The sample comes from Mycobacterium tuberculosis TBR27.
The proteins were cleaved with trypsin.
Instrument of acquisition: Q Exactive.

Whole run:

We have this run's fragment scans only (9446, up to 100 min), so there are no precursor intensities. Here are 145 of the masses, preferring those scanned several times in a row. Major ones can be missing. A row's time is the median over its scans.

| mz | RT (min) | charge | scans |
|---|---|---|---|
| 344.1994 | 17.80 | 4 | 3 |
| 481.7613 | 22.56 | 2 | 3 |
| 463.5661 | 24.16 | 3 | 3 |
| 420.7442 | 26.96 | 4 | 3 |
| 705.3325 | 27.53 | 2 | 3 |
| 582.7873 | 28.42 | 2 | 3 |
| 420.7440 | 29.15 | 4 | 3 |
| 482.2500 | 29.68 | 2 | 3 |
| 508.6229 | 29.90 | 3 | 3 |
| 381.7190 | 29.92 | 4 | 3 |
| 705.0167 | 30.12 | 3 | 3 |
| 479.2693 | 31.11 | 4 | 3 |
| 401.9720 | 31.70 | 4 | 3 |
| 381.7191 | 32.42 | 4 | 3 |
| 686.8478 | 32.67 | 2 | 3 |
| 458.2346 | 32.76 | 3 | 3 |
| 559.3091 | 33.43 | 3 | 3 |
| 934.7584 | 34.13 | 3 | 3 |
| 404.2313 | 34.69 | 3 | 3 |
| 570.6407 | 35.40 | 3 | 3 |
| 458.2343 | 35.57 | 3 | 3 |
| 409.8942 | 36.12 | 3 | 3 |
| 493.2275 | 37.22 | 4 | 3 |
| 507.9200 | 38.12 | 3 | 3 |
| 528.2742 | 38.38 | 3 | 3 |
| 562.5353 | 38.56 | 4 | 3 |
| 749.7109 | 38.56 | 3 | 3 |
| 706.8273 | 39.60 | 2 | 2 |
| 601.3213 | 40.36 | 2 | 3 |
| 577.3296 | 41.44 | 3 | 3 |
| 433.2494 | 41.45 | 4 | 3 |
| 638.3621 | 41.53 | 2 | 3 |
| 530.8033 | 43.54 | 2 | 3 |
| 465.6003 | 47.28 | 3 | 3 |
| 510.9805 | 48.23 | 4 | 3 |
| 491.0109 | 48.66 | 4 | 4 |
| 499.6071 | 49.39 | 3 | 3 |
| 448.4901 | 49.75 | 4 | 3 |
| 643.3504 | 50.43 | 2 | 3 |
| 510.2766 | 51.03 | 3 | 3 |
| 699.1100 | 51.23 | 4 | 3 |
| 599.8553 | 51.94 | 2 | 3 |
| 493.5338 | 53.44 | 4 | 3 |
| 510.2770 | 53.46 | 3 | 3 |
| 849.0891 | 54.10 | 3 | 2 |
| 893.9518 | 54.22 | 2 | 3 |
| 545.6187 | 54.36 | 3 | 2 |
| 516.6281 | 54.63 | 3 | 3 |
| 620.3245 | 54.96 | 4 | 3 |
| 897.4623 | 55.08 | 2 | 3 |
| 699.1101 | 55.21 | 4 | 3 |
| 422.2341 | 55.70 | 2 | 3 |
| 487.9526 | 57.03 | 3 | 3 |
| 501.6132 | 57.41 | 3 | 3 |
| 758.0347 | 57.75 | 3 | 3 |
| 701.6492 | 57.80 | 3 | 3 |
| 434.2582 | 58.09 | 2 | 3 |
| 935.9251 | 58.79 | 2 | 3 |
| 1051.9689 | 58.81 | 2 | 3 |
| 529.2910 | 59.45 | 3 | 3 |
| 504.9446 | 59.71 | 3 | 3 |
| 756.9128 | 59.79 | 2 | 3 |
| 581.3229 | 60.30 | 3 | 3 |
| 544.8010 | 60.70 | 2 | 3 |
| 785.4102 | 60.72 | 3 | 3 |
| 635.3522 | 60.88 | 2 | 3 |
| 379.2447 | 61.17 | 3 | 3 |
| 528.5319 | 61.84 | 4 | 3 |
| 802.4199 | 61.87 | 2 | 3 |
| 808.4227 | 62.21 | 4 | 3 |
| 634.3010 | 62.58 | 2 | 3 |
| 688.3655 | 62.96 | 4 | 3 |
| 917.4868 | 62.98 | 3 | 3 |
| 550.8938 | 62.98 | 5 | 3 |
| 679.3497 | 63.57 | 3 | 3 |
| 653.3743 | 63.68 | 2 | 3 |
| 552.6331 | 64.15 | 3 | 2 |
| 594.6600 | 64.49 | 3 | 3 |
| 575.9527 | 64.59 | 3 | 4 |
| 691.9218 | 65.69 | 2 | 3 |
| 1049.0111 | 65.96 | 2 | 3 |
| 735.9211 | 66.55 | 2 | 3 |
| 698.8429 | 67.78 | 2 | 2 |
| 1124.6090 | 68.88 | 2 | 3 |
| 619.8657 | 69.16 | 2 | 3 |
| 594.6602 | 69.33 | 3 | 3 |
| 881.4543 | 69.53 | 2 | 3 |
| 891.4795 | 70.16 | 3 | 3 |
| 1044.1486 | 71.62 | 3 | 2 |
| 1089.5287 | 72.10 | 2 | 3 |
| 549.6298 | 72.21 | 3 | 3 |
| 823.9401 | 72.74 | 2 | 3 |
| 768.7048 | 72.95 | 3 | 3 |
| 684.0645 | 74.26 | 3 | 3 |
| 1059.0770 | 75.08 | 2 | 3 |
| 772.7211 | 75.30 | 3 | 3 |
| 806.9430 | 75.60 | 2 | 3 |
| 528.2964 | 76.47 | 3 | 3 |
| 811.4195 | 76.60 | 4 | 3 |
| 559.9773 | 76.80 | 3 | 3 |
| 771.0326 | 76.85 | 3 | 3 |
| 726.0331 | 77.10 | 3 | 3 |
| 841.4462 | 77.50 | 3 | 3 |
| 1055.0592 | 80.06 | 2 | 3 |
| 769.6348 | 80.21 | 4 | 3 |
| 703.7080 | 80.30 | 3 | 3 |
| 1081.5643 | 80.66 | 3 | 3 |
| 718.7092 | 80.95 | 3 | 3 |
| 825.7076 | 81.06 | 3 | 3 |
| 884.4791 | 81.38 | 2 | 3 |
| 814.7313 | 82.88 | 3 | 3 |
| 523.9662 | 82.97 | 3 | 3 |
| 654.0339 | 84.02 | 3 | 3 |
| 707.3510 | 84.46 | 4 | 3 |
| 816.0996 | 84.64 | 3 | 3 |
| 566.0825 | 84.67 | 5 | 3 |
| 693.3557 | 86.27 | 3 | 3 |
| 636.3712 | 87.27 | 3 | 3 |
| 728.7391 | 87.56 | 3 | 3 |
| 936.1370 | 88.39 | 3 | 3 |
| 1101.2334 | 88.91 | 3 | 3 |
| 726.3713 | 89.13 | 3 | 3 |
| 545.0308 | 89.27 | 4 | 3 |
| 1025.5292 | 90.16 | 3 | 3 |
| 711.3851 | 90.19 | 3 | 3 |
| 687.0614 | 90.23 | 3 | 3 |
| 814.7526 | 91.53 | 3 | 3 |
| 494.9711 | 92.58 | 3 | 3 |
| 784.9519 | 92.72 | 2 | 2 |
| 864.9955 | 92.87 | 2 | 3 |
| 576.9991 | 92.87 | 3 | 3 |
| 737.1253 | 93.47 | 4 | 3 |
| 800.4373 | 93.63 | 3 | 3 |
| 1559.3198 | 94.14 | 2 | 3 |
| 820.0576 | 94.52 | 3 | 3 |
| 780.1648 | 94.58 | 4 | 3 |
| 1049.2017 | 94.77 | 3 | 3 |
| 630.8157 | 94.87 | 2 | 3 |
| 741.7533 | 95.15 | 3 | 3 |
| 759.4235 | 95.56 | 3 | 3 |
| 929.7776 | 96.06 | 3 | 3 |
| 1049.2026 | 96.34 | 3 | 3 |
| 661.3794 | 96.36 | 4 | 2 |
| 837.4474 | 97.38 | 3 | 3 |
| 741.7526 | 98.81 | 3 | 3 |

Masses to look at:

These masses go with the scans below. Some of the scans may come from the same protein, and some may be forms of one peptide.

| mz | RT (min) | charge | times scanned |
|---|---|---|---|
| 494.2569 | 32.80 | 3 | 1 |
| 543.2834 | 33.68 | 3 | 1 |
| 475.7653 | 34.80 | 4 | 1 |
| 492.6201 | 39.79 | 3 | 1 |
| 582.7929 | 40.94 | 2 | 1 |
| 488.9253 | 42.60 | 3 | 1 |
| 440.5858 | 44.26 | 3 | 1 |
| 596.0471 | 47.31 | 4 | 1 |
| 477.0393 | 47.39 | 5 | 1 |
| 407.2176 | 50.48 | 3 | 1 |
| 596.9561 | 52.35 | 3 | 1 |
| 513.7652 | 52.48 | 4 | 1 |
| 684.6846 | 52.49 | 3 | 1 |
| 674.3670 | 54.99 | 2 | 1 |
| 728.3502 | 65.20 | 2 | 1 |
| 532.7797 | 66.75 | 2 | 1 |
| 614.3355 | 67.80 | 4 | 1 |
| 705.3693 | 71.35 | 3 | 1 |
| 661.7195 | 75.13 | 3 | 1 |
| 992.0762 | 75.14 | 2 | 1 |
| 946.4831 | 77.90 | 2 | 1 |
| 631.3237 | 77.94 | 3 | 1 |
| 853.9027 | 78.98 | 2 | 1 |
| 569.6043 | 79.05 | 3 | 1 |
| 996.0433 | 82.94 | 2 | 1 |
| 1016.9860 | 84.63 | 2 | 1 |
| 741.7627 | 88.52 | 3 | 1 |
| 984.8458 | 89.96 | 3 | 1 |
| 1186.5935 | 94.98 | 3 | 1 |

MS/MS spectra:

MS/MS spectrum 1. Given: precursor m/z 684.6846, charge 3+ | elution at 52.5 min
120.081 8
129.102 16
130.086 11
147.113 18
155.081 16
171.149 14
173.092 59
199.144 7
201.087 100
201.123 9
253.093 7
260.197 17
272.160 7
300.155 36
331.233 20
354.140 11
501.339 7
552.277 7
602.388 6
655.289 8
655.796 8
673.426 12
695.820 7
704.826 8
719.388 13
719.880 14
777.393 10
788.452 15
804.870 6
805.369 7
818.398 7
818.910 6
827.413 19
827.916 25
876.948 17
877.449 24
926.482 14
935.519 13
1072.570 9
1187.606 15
Peaks accounted for: 120.081 = immonium F, 129.102 = y1-H2O, 130.086 = y1-NH3, 147.113 = y1, 171.149 = internal VV-CO, 173.092 = a2, 199.144 = internal VV, 201.087 = b2, 201.123 = internal VT, 253.093 = internal DH, 260.197 = y2, 272.160 = a3, 300.155 = b3, 331.233 = y3, 354.140 = internal TDH, 501.339 = y5, 602.388 = y6, 673.426 = y7, 788.452 = y8, 804.870 = b15(2+), 805.369 = b15(2+) 13C, 827.413 = y15(2+), 827.916 = y15(2+) 13C, 876.948 = y16(2+), 877.449 = y16(2+) 13C, 926.482 = y17(2+), 935.519 = y9, 1072.570 = y10, 1187.606 = y11
First choice: AEVVTDHIDHFDATGIALK [high, 99%]

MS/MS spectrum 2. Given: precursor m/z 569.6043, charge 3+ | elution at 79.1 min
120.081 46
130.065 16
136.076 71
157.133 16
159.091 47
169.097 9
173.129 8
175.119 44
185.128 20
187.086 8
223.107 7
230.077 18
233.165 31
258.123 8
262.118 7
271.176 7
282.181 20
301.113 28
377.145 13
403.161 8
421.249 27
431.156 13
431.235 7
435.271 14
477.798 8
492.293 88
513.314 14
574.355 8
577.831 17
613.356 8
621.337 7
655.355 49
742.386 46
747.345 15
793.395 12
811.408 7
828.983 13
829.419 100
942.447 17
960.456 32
Peaks accounted for: 120.081 = immonium F, 136.076 = immonium Y, 159.091 = immonium W, 175.119 = y1, 230.077 = internal ND, 233.165 = a2, 258.123 = internal AW, 262.118 = internal FN, 271.176 = y2-NH3, 301.113 = internal NDA, 377.145 = internal FND, 435.271 = y3, 492.293 = y4, 655.355 = y5, 742.386 = y6, 747.345 = b6, 811.408 = y7-H2O, 829.419 = y7, 942.447 = y8-H2O, 960.456 = y8
First choice: IFNDAWMSSYGFLR [high, 99%]

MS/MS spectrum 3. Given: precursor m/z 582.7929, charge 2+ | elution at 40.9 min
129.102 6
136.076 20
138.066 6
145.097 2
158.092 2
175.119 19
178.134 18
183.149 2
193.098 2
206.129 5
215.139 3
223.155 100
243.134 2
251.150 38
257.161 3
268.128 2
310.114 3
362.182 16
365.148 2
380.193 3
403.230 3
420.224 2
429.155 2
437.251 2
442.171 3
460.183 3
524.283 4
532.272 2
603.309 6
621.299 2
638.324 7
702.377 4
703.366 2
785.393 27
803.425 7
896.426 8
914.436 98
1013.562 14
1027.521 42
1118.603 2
Peaks accounted for: 136.076 = immonium Y, 158.092 = y1-NH3, 175.119 = y1, 215.139 = internal IE-CO, 223.155 = a2, 243.134 = internal IE, 251.150 = b2, 257.161 = y2-NH3, 362.182 = b3-H2O, 365.148 = internal NSY, 380.193 = b3, 420.224 = y3-NH3, 437.251 = y3, 524.283 = y4, 621.299 = y5-NH3, 638.324 = y5, 785.393 = y6, 896.426 = y7-H2O, 914.436 = y7, 1027.521 = y8
First choice: HIEFNSYVR [high, 99%]
Looks chimeric with: GGYM[Oxidation]DGHPLTVAEVER (3+, m/z 582.94): 403.230 = y3, 532.272 = y4, 603.309 = y5, 702.377 = y6, 803.425 = y7, 1013.562 = y9

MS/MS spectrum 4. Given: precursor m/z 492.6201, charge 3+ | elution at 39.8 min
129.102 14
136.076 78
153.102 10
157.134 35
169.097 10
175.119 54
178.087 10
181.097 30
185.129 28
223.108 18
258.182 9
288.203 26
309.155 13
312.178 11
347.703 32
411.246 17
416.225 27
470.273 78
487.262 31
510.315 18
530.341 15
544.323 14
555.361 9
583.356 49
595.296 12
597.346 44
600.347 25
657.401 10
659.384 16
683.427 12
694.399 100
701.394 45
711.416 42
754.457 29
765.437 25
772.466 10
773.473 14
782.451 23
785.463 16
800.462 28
Peaks accounted for: 157.134 = internal AL-CO, 169.097 = internal AP, 175.119 = y1, 185.129 = internal AL, 312.178 = y2, 347.703 = y6(2+), 411.246 = y3, 470.273 = b4, 510.315 = y4, 555.361 = a5, 583.356 = b5, 597.346 = y5, 683.427 = a6, 694.399 = y6, 711.416 = b6, 754.457 = a7, 765.437 = y7, 782.451 = b7
First choice: RALELQAPSVVHR [high, 99%]

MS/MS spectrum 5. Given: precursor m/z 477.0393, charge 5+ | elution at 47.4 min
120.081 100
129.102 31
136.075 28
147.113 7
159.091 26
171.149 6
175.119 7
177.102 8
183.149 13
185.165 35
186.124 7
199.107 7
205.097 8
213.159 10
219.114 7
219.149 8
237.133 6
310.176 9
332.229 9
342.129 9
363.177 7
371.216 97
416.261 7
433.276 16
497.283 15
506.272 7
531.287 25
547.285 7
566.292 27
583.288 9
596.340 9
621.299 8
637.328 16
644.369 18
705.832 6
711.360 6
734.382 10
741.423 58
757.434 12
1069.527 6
Peaks accounted for: 120.081 = immonium F, 129.102 = y1-H2O, 136.075 = immonium Y, 147.113 = y1, 159.091 = immonium W, 177.102 = a2, 205.097 = b2, 332.229 = y3, 342.129 = internal PED, 363.177 = internal HPQ, 433.276 = y4, 531.287 = b6, 583.288 = y10(2+), 596.340 = y5, 711.360 = y6
First choice: FGGAVVHPQHWPEDLDYTGKK [fairly high, 90%]

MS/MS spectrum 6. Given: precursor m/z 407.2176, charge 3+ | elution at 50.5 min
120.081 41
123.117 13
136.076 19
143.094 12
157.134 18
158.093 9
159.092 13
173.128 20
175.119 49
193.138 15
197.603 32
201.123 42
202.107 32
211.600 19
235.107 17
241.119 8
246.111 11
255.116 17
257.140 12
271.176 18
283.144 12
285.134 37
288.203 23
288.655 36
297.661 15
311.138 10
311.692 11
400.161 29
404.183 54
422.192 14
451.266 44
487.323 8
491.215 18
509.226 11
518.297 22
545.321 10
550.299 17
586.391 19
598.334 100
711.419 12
Peaks accounted for: 120.081 = immonium F, 136.076 = immonium Y, 158.093 = y1-NH3, 173.128 = internal SI-CO, 175.119 = y1, 201.123 = internal SI, 211.600 = b3(2+), 246.111 = b4-H2O(2+), 255.116 = b4(2+), 257.140 = a2, 271.176 = y2-NH3, 283.144 = internal FY-CO, 285.134 = b2, 288.203 = y2, 311.138 = internal FY, 404.183 = b3-H2O, 422.192 = b3, 451.266 = y3, 491.215 = b4-H2O, 509.226 = b4, 598.334 = y4, 711.419 = y5
First choice: HFHSIFYLR [high, 99%]

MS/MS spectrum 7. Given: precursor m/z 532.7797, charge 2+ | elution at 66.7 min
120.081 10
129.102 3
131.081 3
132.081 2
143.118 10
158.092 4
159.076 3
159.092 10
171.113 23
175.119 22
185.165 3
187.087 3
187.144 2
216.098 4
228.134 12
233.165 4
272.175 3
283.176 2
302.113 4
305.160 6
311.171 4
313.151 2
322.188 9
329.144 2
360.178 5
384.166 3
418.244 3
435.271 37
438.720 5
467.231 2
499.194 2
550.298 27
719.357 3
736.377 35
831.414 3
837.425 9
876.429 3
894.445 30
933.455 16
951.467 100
Peaks accounted for: 120.081 = immonium F, 131.081 = internal GT-CO, 143.118 = a2, 158.092 = y1-NH3, 159.076 = internal GT, 159.092 = immonium W, 171.113 = b2, 175.119 = y1, 216.098 = internal GGT, 228.134 = b3, 302.113 = internal WD, 305.160 = y2-NH3, 311.171 = b4-H2O, 322.188 = y2, 360.178 = y5-NH3(2+), 418.244 = y3-NH3, 435.271 = y3, 438.720 = y7-H2O(2+), 467.231 = y8-H2O(2+), 550.298 = y4, 719.357 = y5-NH3, 736.377 = y5, 837.425 = y6, 876.429 = y7-H2O, 894.445 = y7, 933.455 = y8-H2O, 951.467 = y8
First choice: IGGTWDLFR [medium, 75%] / LGGTWDLFR [very low, 25%]

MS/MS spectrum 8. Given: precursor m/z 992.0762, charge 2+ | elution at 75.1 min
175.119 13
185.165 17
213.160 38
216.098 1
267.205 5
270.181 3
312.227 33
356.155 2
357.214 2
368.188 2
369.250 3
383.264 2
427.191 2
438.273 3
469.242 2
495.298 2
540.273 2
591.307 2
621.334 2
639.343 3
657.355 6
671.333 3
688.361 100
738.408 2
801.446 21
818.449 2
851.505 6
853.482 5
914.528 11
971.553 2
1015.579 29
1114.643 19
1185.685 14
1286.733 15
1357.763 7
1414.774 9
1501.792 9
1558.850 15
Peaks accounted for: 175.119 = y1, 185.165 = a2, 213.160 = b2, 216.098 = internal SGA, 270.181 = internal VIG, 312.227 = b3, 357.214 = internal VIGS, 369.250 = internal VVIG, 591.307 = y5, 671.333 = y6-NH3, 688.361 = y6, 801.446 = y7, 851.505 = b10-H2O, 914.528 = y8, 1015.579 = y9, 1114.643 = y10, 1185.685 = y11, 1286.733 = y12, 1357.763 = y13, 1414.774 = y14, 1558.850 = y16
First choice: IVVIGSGATAVTLIPSLTDR [high, 99%]

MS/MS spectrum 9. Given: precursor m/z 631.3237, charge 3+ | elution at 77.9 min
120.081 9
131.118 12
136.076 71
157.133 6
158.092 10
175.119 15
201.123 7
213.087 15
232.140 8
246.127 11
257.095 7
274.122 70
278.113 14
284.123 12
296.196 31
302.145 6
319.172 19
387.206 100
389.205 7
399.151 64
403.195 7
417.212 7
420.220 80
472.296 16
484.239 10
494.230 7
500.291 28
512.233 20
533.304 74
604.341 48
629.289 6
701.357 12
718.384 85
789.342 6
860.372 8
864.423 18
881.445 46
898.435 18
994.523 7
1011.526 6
Peaks accounted for: 136.076 = immonium Y, 158.092 = y1-NH3, 175.119 = y1, 213.087 = internal PD, 232.140 = y2, 246.127 = a2, 274.122 = b2, 278.113 = internal YN, 284.123 = internal PDA, 302.145 = y3-NH3, 319.172 = y3, 387.206 = b3, 399.151 = internal PDAD, 403.195 = y4-NH3, 420.220 = y4, 472.296 = a4, 500.291 = b4, 512.233 = internal PDADL, 533.304 = y5, 604.341 = y6, 701.357 = y7-NH3, 718.384 = y7, 864.423 = y8-NH3, 881.445 = y8, 898.435 = b8, 994.523 = y9, 1011.526 = b9
First choice: LC[Carbamidomethyl]LIPDADLYNAITSGR [high, 99%]

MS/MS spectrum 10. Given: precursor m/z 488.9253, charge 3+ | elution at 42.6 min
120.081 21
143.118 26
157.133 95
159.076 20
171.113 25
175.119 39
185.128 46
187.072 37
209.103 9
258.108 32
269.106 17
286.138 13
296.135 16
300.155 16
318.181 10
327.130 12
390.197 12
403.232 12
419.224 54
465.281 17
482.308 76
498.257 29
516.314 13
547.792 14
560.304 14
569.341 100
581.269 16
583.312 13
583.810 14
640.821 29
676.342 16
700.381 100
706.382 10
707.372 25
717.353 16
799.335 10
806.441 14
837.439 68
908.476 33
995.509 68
Peaks accounted for: 143.118 = internal AV-CO, 157.133 = a2, 159.076 = internal SA, 171.113 = internal AV, 175.119 = y1, 185.128 = b2, 187.072 = internal AD, 209.103 = internal AH, 258.108 = internal ADA, 269.106 = internal HM, 286.138 = internal DAV, 296.135 = internal SAH, 300.155 = b3, 419.224 = y7(2+), 465.281 = y4-NH3, 482.308 = y4, 498.257 = y9(2+), 547.792 = y10(2+), 569.341 = y5, 583.312 = y11(2+), 583.810 = y11(2+) 13C, 640.821 = y12(2+), 676.342 = y13(2+), 700.381 = y6, 837.439 = y7, 908.476 = y8, 995.509 = y9
First choice: LADAVSAHMSPPLR [high, 99%]

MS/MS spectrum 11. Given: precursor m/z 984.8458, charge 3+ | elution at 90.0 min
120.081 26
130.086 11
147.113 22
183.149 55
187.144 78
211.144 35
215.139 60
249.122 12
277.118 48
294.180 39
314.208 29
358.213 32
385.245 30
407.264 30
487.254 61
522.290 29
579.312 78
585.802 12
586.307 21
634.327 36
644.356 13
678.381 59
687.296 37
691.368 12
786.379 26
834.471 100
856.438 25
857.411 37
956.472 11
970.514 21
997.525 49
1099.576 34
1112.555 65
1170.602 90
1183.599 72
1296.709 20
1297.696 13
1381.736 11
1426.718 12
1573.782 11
Peaks accounted for: 120.081 = immonium F, 130.086 = y1-NH3, 147.113 = y1, 183.149 = internal PI-CO, 187.144 = a2, 211.144 = internal PI, 215.139 = b2, 249.122 = internal FE-CO, 277.118 = internal FE, 294.180 = y2, 314.208 = b3, 358.213 = internal PIF, 385.245 = b4, 407.264 = y3, 487.254 = internal PIFE, 522.290 = y4, 579.312 = y5, 585.802 = b11(2+), 634.327 = b12(2+), 678.381 = y6, 834.471 = y8, 970.514 = b9, 997.525 = y9, 1112.555 = y10, 1170.602 = b11, 1183.599 = y11
First choice: TIVAVNKDEEAPIFEIADYGVVGDLFK [high, 99%]

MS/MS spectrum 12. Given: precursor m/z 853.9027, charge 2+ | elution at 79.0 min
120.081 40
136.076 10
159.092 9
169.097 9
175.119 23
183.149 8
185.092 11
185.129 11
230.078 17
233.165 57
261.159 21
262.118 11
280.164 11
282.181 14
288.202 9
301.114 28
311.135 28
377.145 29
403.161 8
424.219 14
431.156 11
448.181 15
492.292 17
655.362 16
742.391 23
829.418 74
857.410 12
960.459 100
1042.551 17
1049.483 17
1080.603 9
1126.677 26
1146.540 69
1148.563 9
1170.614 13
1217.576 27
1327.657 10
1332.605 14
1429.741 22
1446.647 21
Same neutral mass as scan 2, at another charge and at about the same time. Recurring here: scan 2's y1, y4, y5, y6, y7 and y8.
Peaks accounted for: 120.081 = immonium F, 136.076 = immonium Y, 159.092 = immonium W, 175.119 = y1, 230.078 = internal ND, 233.165 = a2, 261.159 = b2, 262.118 = internal FN, 288.202 = y2, 301.114 = internal NDA, 377.145 = internal FND, 448.181 = internal FNDA, 492.292 = y4, 655.362 = y5, 742.391 = y6, 829.418 = y7, 960.459 = y8, 1146.540 = y9, 1217.576 = y10, 1332.605 = y11, 1446.647 = y12
First choice: IFNDAWMSSYGFLR [high, 99%]

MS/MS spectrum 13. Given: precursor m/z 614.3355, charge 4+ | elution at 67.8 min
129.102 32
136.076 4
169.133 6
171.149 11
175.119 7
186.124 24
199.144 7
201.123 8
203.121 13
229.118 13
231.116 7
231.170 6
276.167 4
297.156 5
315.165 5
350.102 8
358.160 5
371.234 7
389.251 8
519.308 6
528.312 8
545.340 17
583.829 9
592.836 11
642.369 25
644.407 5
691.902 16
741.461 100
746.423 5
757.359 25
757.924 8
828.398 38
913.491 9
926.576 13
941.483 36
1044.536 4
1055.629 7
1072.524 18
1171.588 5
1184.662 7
Peaks accounted for: 171.149 = internal VV-CO, 175.119 = y1, 186.124 = y3-H2O(2+), 199.144 = internal VV, 201.123 = internal VE-CO, 203.121 = internal MV-CO, 229.118 = internal VE, 231.116 = internal MV, 276.167 = y2, 297.156 = internal EGK-H2O, 315.165 = internal EGK, 358.160 = internal VEE, 371.234 = y7(2+), 389.251 = y3, 519.308 = y10-H2O(2+), 528.312 = y10(2+), 545.340 = y5, 583.829 = y11-H2O(2+), 592.836 = y11(2+), 642.369 = y12(2+), 644.407 = y6, 691.902 = y13(2+), 741.461 = y7, 757.359 = b6, 828.398 = b7, 913.491 = a8, 926.576 = y9, 941.483 = b8, 1044.536 = a9, 1055.629 = y10, 1072.524 = b9, 1171.588 = b10, 1184.662 = y11
First choice: ALRDWDALMVVEEGKPVGVITR [high, 99%]

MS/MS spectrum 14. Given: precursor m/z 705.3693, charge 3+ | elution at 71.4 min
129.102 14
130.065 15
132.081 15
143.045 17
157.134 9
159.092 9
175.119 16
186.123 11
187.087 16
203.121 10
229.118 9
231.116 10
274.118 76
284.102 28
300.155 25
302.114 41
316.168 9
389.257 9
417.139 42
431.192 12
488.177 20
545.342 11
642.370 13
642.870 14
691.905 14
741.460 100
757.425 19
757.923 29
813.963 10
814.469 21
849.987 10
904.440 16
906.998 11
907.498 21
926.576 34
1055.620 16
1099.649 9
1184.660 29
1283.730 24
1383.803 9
Compared with scan 13, the neutral mass is about 340.23 Da lighter. Recurring here: scan 13's y1, y5, y7, y9, y10, y11, y12(2+) and y13(2+). Moved by the same mass: scan 13's b6 to 417.139 (b3 here), b7 to 488.177 (b4 here).
Peaks accounted for: 159.092 = immonium W, 175.119 = y1, 186.123 = y3-H2O(2+), 203.121 = internal MV-CO, 229.118 = internal VE, 231.116 = internal MV, 274.118 = a2, 284.102 = b2-H2O, 300.155 = internal DAL, 302.114 = b2, 316.168 = internal ALM, 417.139 = b3, 431.192 = internal DALM, 488.177 = b4, 545.342 = y5, 642.370 = y12(2+), 642.870 = y12(2+) 13C, 691.905 = y13(2+), 741.460 = y7, 757.425 = y14(2+), 757.923 = y14(2+) 13C, 813.963 = y15(2+), 906.998 = y17(2+), 907.498 = y17(2+) 13C, 926.576 = y9, 1055.620 = y10, 1184.660 = y11, 1283.730 = y12
First choice: DWDALMVVEEGKPVGVITR [high, 99%]

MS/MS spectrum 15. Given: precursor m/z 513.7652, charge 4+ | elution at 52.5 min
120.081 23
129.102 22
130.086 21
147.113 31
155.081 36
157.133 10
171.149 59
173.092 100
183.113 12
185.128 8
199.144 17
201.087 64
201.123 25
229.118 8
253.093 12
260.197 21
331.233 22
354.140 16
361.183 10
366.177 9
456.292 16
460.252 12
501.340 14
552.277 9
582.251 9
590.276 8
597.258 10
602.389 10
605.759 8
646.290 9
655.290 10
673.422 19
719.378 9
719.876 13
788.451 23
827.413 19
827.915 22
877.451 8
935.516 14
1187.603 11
Same neutral mass as scan 1, at another charge and at about the same time. Shared peaks include that scan's y3, y5, y6, y7, y8, y9, y11 and y15(2+).
Peaks accounted for: 120.081 = immonium F, 129.102 = y1-H2O, 130.086 = y1-NH3, 147.113 = y1, 157.133 = internal IA-CO, 171.149 = internal VV-CO, 173.092 = a2, 183.113 = internal VT-H2O, 185.128 = internal IA, 199.144 = internal VV, 201.087 = b2, 201.123 = internal VT, 229.118 = internal EV, 253.093 = internal DH, 260.197 = y2, 331.233 = y3, 354.140 = internal TDH, 366.177 = internal DHI, 501.340 = y5, 602.389 = y6, 673.422 = y7, 719.378 = y13(2+), 719.876 = y13(2+) 13C, 788.451 = y8, 827.413 = y15(2+), 827.915 = y15(2+) 13C, 935.516 = y9, 1187.603 = y11
First choice: AEVVTDHIDHFDATGIALK [high, 99%]

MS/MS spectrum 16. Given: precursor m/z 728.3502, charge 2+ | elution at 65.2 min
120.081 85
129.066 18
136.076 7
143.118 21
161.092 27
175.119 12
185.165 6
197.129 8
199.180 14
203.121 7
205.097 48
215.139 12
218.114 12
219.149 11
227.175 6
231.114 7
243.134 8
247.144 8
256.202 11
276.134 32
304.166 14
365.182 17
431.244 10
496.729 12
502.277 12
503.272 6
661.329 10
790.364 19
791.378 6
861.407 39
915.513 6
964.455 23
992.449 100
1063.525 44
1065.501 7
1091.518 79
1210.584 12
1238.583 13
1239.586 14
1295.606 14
Peaks accounted for: 120.081 = immonium F, 129.066 = internal GA, 161.092 = y2, 203.121 = internal MV-CO, 205.097 = internal FG, 215.139 = internal IE-CO, 218.114 = y3, 219.149 = internal VF-CO, 231.114 = internal MV, 243.134 = internal IE, 247.144 = internal VF, 276.134 = internal FGA, 304.166 = internal VFG, 365.182 = y4, 496.729 = b8(2+), 661.329 = b5, 790.364 = b6, 791.378 = b6 13C, 861.407 = b7, 964.455 = a8, 992.449 = b8, 1063.525 = a9, 1091.518 = b9, 1210.584 = a10, 1238.583 = b10, 1239.586 = b10 13C, 1295.606 = b11
First choice: FDRIEEAMVFGAA [high, 99%]

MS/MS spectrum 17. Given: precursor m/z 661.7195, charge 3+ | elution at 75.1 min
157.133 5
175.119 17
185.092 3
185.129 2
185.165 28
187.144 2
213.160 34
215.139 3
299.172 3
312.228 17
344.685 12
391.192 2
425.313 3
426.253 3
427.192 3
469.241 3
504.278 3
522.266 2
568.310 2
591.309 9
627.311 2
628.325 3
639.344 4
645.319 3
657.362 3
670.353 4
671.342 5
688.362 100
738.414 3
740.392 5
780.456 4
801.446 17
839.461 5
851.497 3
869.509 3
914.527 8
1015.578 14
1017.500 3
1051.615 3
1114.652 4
The same neutral mass as scan 8, in a different charge state and at about the same time. Recurring here: that scan's b3, y1, y5, y6, y7, y8, y9 and y10.
Peaks accounted for: 175.119 = y1, 185.092 = internal PS, 185.165 = a2, 187.144 = internal TL-CO, 213.160 = b2, 215.139 = internal TL, 312.228 = b3, 344.685 = y6(2+), 391.192 = y3, 425.313 = b4, 504.278 = y4, 591.309 = y5, 670.353 = y6-H2O, 671.342 = y6-NH3, 688.362 = y6, 780.456 = b9-H2O, 801.446 = y7, 851.497 = b10-H2O, 869.509 = b10, 914.527 = y8, 1015.578 = y9, 1051.615 = b12-H2O, 1114.652 = y10
First choice: IVVIGSGATAVTLIPSLTDR [high, 99%]

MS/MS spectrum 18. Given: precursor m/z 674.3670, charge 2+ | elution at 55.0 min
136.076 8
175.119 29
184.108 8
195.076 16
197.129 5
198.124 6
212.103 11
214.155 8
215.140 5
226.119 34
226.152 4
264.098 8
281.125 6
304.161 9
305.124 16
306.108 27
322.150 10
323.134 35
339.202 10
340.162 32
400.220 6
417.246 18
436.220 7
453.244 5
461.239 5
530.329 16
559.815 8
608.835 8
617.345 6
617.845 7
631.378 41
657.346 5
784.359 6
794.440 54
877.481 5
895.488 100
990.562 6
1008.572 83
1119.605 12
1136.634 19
Peaks accounted for: 136.076 = immonium Y, 175.119 = y1, 184.108 = a2, 195.076 = b2-NH3, 197.129 = internal LT-H2O, 198.124 = internal PQ-CO, 212.103 = b2, 215.140 = internal LT, 226.119 = internal PQ, 304.161 = y2, 322.150 = b3-H2O, 323.134 = b3-NH3, 339.202 = internal PQL, 340.162 = b3, 400.220 = y3-NH3, 417.246 = y3, 436.220 = b4-NH3, 453.244 = b4, 530.329 = y4, 559.815 = y9-H2O(2+), 608.835 = y10-NH3(2+), 617.345 = y10(2+), 617.845 = y10(2+) 13C, 631.378 = y5, 794.440 = y6, 877.481 = y7-H2O, 895.488 = y7, 990.562 = y8-H2O, 1008.572 = y8, 1119.605 = y9-NH3, 1136.634 = y9
First choice: NPQLTYTILER [high, 99%]

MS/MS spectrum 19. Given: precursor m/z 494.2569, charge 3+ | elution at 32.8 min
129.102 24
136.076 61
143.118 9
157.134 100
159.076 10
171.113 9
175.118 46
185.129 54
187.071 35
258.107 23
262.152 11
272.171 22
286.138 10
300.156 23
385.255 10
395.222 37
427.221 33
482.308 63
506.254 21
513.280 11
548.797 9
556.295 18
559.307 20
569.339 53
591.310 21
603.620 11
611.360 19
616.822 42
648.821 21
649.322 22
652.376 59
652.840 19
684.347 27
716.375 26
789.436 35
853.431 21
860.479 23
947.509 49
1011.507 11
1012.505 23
Compared with scan 10, the neutral mass is about 15.99 Da heavier. The peaks in common include scan 10's b2, b3, y1, y4 and y5. Moved by the same mass, divided by the ion's charge: that scan's y6 to 716.375, y7 to 853.431, y7(2+) to 427.221, y9 to 1011.507, y9(2+) to 506.254.
Peaks accounted for: 143.118 = internal AV-CO, 157.134 = a2, 159.076 = internal SA, 171.113 = internal AV, 175.118 = y1, 185.129 = b2, 187.071 = internal AD, 258.107 = internal ADA, 286.138 = internal DAV, 300.156 = b3, 385.255 = y3, 395.222 = y7-CH4SO(2+), 427.221 = y7(2+), 482.308 = y4, 506.254 = y9(2+), 559.307 = y11-CH4SO(2+), 569.339 = y5, 591.310 = y11(2+), 616.822 = y12-CH4SO(2+), 648.821 = y12(2+), 649.322 = y12(2+) 13C, 652.376 = y6-CH4SO, 684.347 = y13(2+), 716.375 = y6, 789.436 = y7-CH4SO, 853.431 = y7, 860.479 = y8-CH4SO, 947.509 = y9-CH4SO, 1011.507 = y9
First choice: LADAVSAHM[Oxidation]SPPLR [high, 99%]

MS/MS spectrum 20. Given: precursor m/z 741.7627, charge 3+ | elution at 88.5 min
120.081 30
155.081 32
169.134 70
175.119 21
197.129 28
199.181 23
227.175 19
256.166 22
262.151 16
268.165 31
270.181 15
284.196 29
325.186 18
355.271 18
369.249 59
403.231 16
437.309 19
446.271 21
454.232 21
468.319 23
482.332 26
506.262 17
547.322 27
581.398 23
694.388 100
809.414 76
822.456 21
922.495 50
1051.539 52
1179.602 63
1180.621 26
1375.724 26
Peaks accounted for: 120.081 = immonium F, 155.081 = internal PG, 169.134 = internal VP-CO, 175.119 = y1, 197.129 = internal VP, 199.181 = a2, 227.175 = b2, 256.166 = internal GVV, 262.151 = y2, 268.165 = internal PGL, 270.181 = internal LGV, 284.196 = b3, 325.186 = internal PVQ, 369.249 = internal LGVV, 446.271 = y4, 454.232 = internal PVQE, 482.332 = b5, 547.322 = y5, 581.398 = b6, 694.388 = y6, 809.414 = y7, 922.495 = y8, 1051.539 = y9, 1179.602 = y10, 1180.621 = y10 13C, 1375.724 = y12
First choice: LLGVVVPGLPVQELDFTAISR [high, 99%]

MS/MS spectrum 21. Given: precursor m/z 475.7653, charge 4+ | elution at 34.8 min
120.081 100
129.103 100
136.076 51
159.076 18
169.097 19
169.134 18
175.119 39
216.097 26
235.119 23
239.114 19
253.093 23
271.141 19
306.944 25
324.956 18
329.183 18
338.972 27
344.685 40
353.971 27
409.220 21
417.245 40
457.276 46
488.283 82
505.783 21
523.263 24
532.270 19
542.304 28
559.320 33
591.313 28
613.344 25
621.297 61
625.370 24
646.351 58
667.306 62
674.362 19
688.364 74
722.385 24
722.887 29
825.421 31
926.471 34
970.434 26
Peaks accounted for: 175.119 = y1, 216.097 = internal SGA, 329.183 = internal SGAL, 344.685 = y6(2+), 457.276 = b5, 523.263 = y9-H2O(2+), 532.270 = y9(2+), 591.313 = y5, 625.370 = b7, 688.364 = y6, 722.385 = y13(2+), 722.887 = y13(2+) 13C, 825.421 = y7, 926.471 = y8
First choice: KSGALPALVHTHPSETVR [fairly high, 90%]

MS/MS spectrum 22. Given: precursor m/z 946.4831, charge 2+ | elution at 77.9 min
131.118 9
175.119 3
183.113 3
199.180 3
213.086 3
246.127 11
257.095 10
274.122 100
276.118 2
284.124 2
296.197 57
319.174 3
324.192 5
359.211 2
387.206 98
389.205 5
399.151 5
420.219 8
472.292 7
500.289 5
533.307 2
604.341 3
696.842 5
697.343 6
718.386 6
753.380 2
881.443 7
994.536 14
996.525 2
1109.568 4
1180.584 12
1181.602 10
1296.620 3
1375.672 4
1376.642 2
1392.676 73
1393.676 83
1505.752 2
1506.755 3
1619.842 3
The same neutral mass as scan 9, at another charge and at about the same time. Shared peaks include that scan's y1, y3, y4, y5, y6, y7, y8 and y9.
Peaks accounted for: 175.119 = y1, 213.086 = internal PD, 246.127 = a2, 274.122 = b2, 284.124 = internal PDA, 319.174 = y3, 359.211 = a3, 387.206 = b3, 399.151 = internal PDAD, 420.219 = y4, 472.292 = a4, 500.289 = b4, 533.307 = y5, 604.341 = y6, 696.842 = y13(2+), 697.343 = y13(2+) 13C, 718.386 = y7, 753.380 = y14(2+), 881.443 = y8, 994.536 = y9, 1109.568 = y10, 1180.584 = y11, 1181.602 = y11 13C, 1375.672 = y13-NH3, 1392.676 = y13, 1393.676 = y13 13C, 1505.752 = y14
First choice: LC[Carbamidomethyl]LIPDADLYNAITSGR [high, 99%]

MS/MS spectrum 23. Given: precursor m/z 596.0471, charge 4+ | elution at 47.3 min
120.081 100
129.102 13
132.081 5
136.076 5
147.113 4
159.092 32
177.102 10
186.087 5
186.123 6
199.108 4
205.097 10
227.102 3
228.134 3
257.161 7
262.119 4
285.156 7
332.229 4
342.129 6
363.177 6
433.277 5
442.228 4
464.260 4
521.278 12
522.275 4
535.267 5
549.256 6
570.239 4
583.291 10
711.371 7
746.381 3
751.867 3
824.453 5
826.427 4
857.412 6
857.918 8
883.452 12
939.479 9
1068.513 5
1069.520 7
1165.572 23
The same neutral mass as scan 5, at another charge and at about the same time. Recurring here: that scan's b2, y1, y3, y4, y6 and y10(2+).
Peaks accounted for: 120.081 = immonium F, 129.102 = y1-H2O, 136.076 = immonium Y, 147.113 = y1, 159.092 = immonium W, 177.102 = a2, 186.087 = internal GGA, 186.123 = internal GK, 199.108 = internal PE-CO, 205.097 = b2, 227.102 = internal PE, 228.134 = internal GAV, 262.119 = b3, 285.156 = internal GGAV, 332.229 = y3, 342.129 = internal PED, 363.177 = internal HPQ, 433.277 = y4, 549.256 = internal PQHW, 570.239 = internal PEDLD, 583.291 = y10(2+), 711.371 = y6, 824.453 = y7, 857.412 = y14(2+), 857.918 = y14(2+) 13C, 939.479 = y8, 1068.513 = y9, 1165.572 = y10
First choice: FGGAVVHPQHWPEDLDYTGKK [high, 99%]

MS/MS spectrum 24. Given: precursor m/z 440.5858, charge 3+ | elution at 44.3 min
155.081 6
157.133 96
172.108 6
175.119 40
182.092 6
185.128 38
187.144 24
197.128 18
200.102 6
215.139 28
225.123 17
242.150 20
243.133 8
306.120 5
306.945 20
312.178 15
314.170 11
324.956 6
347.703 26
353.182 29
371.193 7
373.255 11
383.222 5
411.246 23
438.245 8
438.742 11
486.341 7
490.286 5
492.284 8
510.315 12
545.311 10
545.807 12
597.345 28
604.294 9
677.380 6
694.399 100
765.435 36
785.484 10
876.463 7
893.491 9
Against scan 4, the neutral mass is about 156.10 Da lighter. The peaks in common include that scan's y1, y2, y3, y4, y5, y6, y6(2+) and y7. Moved by the same mass: scan 4's b4 to 314.170 (b3 here).
Peaks accounted for: 157.133 = a2, 172.108 = internal QA-CO, 175.119 = y1, 185.128 = b2, 200.102 = internal QA, 215.139 = internal LE-CO, 225.123 = internal LE-H2O, 242.150 = internal LQ, 243.133 = internal LE, 312.178 = y2, 314.170 = b3, 347.703 = y6(2+), 353.182 = internal ELQ-H2O, 371.193 = internal ELQ, 383.222 = y7(2+), 411.246 = y3, 438.245 = y8-H2O(2+), 438.742 = y8-NH3(2+), 510.315 = y4, 597.345 = y5, 694.399 = y6, 765.435 = y7, 876.463 = y8-NH3, 893.491 = y8
First choice: ALELQAPSVVHR [high, 99%]

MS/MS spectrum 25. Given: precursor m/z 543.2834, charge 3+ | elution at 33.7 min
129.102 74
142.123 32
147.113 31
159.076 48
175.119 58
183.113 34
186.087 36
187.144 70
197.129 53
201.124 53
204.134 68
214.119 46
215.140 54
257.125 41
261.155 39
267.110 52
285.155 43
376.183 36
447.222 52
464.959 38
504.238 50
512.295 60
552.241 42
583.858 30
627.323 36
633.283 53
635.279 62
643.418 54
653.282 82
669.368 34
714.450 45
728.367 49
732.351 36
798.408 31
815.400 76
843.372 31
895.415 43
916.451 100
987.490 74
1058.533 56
Peaks accounted for: 175.119 = y1, 187.144 = a2, 197.129 = b2-H2O, 214.119 = internal AAA, 215.140 = b2, 257.125 = internal NAA, 285.155 = internal VNA, 512.295 = y4, 627.323 = y5, 728.367 = y6, 815.400 = y7, 916.451 = y8, 987.490 = y9, 1058.533 = y10
First choice: LTVNAAAATSTDTVHR [high, 99%]

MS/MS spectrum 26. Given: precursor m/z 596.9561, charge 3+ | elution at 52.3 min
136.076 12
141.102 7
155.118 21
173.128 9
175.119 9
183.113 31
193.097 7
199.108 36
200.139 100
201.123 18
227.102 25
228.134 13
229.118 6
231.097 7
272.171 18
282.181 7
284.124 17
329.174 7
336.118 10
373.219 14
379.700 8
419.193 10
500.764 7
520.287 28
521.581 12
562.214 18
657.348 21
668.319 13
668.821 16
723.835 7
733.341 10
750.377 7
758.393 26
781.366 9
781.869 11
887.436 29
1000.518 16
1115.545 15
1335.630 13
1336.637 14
Peaks accounted for: 136.076 = immonium Y, 175.119 = y1, 199.108 = internal TP, 200.139 = a2, 201.123 = internal DI-CO, 227.102 = internal PE, 228.134 = b2, 229.118 = internal DI, 231.097 = internal ET, 272.171 = y2, 284.124 = internal PEG, 329.174 = y5(2+), 336.118 = internal GYD, 373.219 = y3, 379.700 = y6(2+), 500.764 = y8(2+), 520.287 = y4, 562.214 = internal PEGYD, 657.348 = y5, 668.319 = y11(2+), 668.821 = y11(2+) 13C, 723.835 = y12-H2O(2+), 758.393 = y6, 781.366 = y13(2+), 781.869 = y13(2+) 13C, 887.436 = y7, 1000.518 = y8, 1115.545 = y9, 1335.630 = y11, 1336.637 = y11 13C
First choice: NLPEGYDIETHFTPR [high, 99%]

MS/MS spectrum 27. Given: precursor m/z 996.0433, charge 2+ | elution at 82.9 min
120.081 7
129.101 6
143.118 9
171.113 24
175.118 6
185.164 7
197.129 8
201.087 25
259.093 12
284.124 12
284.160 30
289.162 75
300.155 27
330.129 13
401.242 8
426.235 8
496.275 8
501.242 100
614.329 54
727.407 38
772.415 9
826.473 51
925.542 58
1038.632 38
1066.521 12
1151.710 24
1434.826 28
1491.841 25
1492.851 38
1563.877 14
Peaks accounted for: 143.118 = a2, 171.113 = b2, 175.118 = y1, 201.087 = internal AE, 259.093 = internal EE, 284.124 = internal PDA, 289.162 = y3, 300.155 = b3, 330.129 = internal AEE, 501.242 = y5, 614.329 = y6, 727.407 = y7, 826.473 = y8, 925.542 = y9, 1038.632 = y10, 1066.521 = b11, 1151.710 = y11, 1434.826 = y14, 1491.841 = y15, 1492.851 = y15 13C
First choice: VAEEAGPDALIVVLLPDGGR [high, 99%]

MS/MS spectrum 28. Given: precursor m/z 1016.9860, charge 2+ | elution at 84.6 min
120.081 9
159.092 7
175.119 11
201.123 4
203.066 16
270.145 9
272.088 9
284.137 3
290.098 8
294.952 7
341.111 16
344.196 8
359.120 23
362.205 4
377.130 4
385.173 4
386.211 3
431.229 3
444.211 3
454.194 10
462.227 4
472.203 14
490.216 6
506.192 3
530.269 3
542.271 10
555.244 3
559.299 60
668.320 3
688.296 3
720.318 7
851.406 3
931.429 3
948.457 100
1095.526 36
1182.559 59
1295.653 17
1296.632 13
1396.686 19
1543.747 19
Peaks accounted for: 120.081 = immonium F, 159.092 = immonium W, 175.119 = y1, 201.123 = internal SI, 203.066 = b2, 272.088 = b3-H2O, 284.137 = internal PW, 290.098 = b3, 344.196 = internal IFT-H2O, 359.120 = b4-H2O, 362.205 = internal IFT, 377.130 = b4, 472.203 = b5-H2O, 490.216 = b5, 542.271 = y4-NH3, 559.299 = y4, 720.318 = b7-H2O, 851.406 = b8, 931.429 = y7-NH3, 948.457 = y7, 1095.526 = y8, 1182.559 = b11, 1396.686 = y11, 1543.747 = y12
First choice: SDSSIFTLSFPYEPWTR [high, 99%]

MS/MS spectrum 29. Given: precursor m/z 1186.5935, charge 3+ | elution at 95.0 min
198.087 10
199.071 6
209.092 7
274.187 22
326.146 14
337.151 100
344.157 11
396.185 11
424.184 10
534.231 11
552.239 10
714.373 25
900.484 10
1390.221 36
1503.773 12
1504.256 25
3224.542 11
Peaks accounted for: 209.092 = b2, 274.187 = y2, 326.146 = internal QSQ-H2O, 337.151 = b3, 344.157 = internal QSQ, 396.185 = a4, 424.184 = b4, 534.231 = b5-H2O, 552.239 = b5, 714.373 = y6, 900.484 = y8, 1503.773 = y28(2+), 1504.256 = y28(2+) 13C
First choice: [Gln->pyro-Glu]-QPQSQPMPVEEQVVSIFLGTGGHLDSVPVEDVR [low, 60%] / other [low, 40%]

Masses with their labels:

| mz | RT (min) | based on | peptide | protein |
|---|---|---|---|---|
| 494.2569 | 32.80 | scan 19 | LADAVSAHM[Oxidation]SPPLR | cbs |
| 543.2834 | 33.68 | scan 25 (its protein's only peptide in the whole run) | LTVNAAAATSTDTVHR | site-specific DNA-methyltransferase (adenine-specific) (A0A0U0RT73) (rests on one peptide) |
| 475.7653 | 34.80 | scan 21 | KSGALPALVHTHPSETVR | cbs |
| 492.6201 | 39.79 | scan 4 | RALELQAPSVVHR | atpA |
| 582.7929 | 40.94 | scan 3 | HIEFNSYVR | Monooxygenase (A0A0T9FTZ8) |
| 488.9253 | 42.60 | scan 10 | LADAVSAHMSPPLR | cbs |
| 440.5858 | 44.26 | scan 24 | ALELQAPSVVHR | atpA |
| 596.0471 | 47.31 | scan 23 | FGGAVVHPQHWPEDLDYTGKK | Monooxygenase (A0A0T9FTZ8) |
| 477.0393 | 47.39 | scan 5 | FGGAVVHPQHWPEDLDYTGKK | Monooxygenase (A0A0T9FTZ8) |
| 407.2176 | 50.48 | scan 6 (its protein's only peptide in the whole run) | HFHSIFYLR | Methyltransferase type 12 domain-containing protein (A0A655AAB5) (rests on one peptide) |
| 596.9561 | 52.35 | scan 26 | NLPEGYDIETHFTPR | Monooxygenase (A0A0T9FTZ8) |
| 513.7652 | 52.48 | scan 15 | AEVVTDHIDHFDATGIALK | Monooxygenase (A0A0T9FTZ8) |
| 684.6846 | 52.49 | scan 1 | AEVVTDHIDHFDATGIALK | Monooxygenase (A0A0T9FTZ8) |
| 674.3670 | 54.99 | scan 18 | NPQLTYTILER | Monooxygenase (A0A0T9FTZ8) |
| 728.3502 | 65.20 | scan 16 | FDRIEEAMVFGAA | Monooxygenase (A0A0T9FTZ8) |
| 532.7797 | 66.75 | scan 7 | IGGTWDLFR (I or L uncertain) | Monooxygenase (A0A0T9FTZ8) |
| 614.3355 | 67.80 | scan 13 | ALRDWDALMVVEEGKPVGVITR | cbs |
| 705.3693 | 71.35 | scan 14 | DWDALMVVEEGKPVGVITR | cbs |
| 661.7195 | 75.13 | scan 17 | IVVIGSGATAVTLIPSLTDR | Monooxygenase (A0A0T9FTZ8) |
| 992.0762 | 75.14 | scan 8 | IVVIGSGATAVTLIPSLTDR | Monooxygenase (A0A0T9FTZ8) |
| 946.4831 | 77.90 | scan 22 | LC[Carbamidomethyl]LIPDADLYNAITSGR | Monooxygenase (A0A0T9FTZ8) |
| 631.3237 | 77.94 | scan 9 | LC[Carbamidomethyl]LIPDADLYNAITSGR | Monooxygenase (A0A0T9FTZ8) |
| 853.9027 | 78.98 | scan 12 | IFNDAWMSSYGFLR | cbs |
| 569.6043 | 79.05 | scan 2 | IFNDAWMSSYGFLR | cbs |
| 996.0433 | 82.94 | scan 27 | VAEEAGPDALIVVLLPDGGR | cbs |
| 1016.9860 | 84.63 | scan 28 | SDSSIFTLSFPYEPWTR | Monooxygenase (A0A0T9FTZ8) |
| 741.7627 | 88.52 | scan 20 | LLGVVVPGLPVQELDFTAISR | Rv0183 |
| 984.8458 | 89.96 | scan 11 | TIVAVNKDEEAPIFEIADYGVVGDLFK | etfA |
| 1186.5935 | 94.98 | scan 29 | [Gln->pyro-Glu]-QPQSQPMPVEEQVVSIFLGTGGHLDSVPVEDVR (uncertain) | atpA, if the peptide is right |

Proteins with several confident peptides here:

- Scans 1, 3, 5, 7, 8, 9, 15, 16, 17, 18, 22, 23, 26 and 28: 10 peptides of Monooxygenase (ethA_2, A0A0T9FTZ8). These scans cover residues 32-42, 46-54, 60-76, 102-110, 162-202, 275-289, 297-332 and 474-486 of its 486 residues.
- Scans 2, 10, 12, 13, 14, 19, 21 and 27: 6 peptides of Probable cystathionine beta-synthase Rv1077 (cbs, P9WP51). These scans cover residues 280-299, 305-318, 337-354, 402-415 and 429-450 of its 464 residues.
- Scans 4 and 24: 2 peptides of ATP synthase subunit alpha (atpA, P9WPU7). These scans cover residues 130-142 of its 549 residues. Scan 29 may belong here too.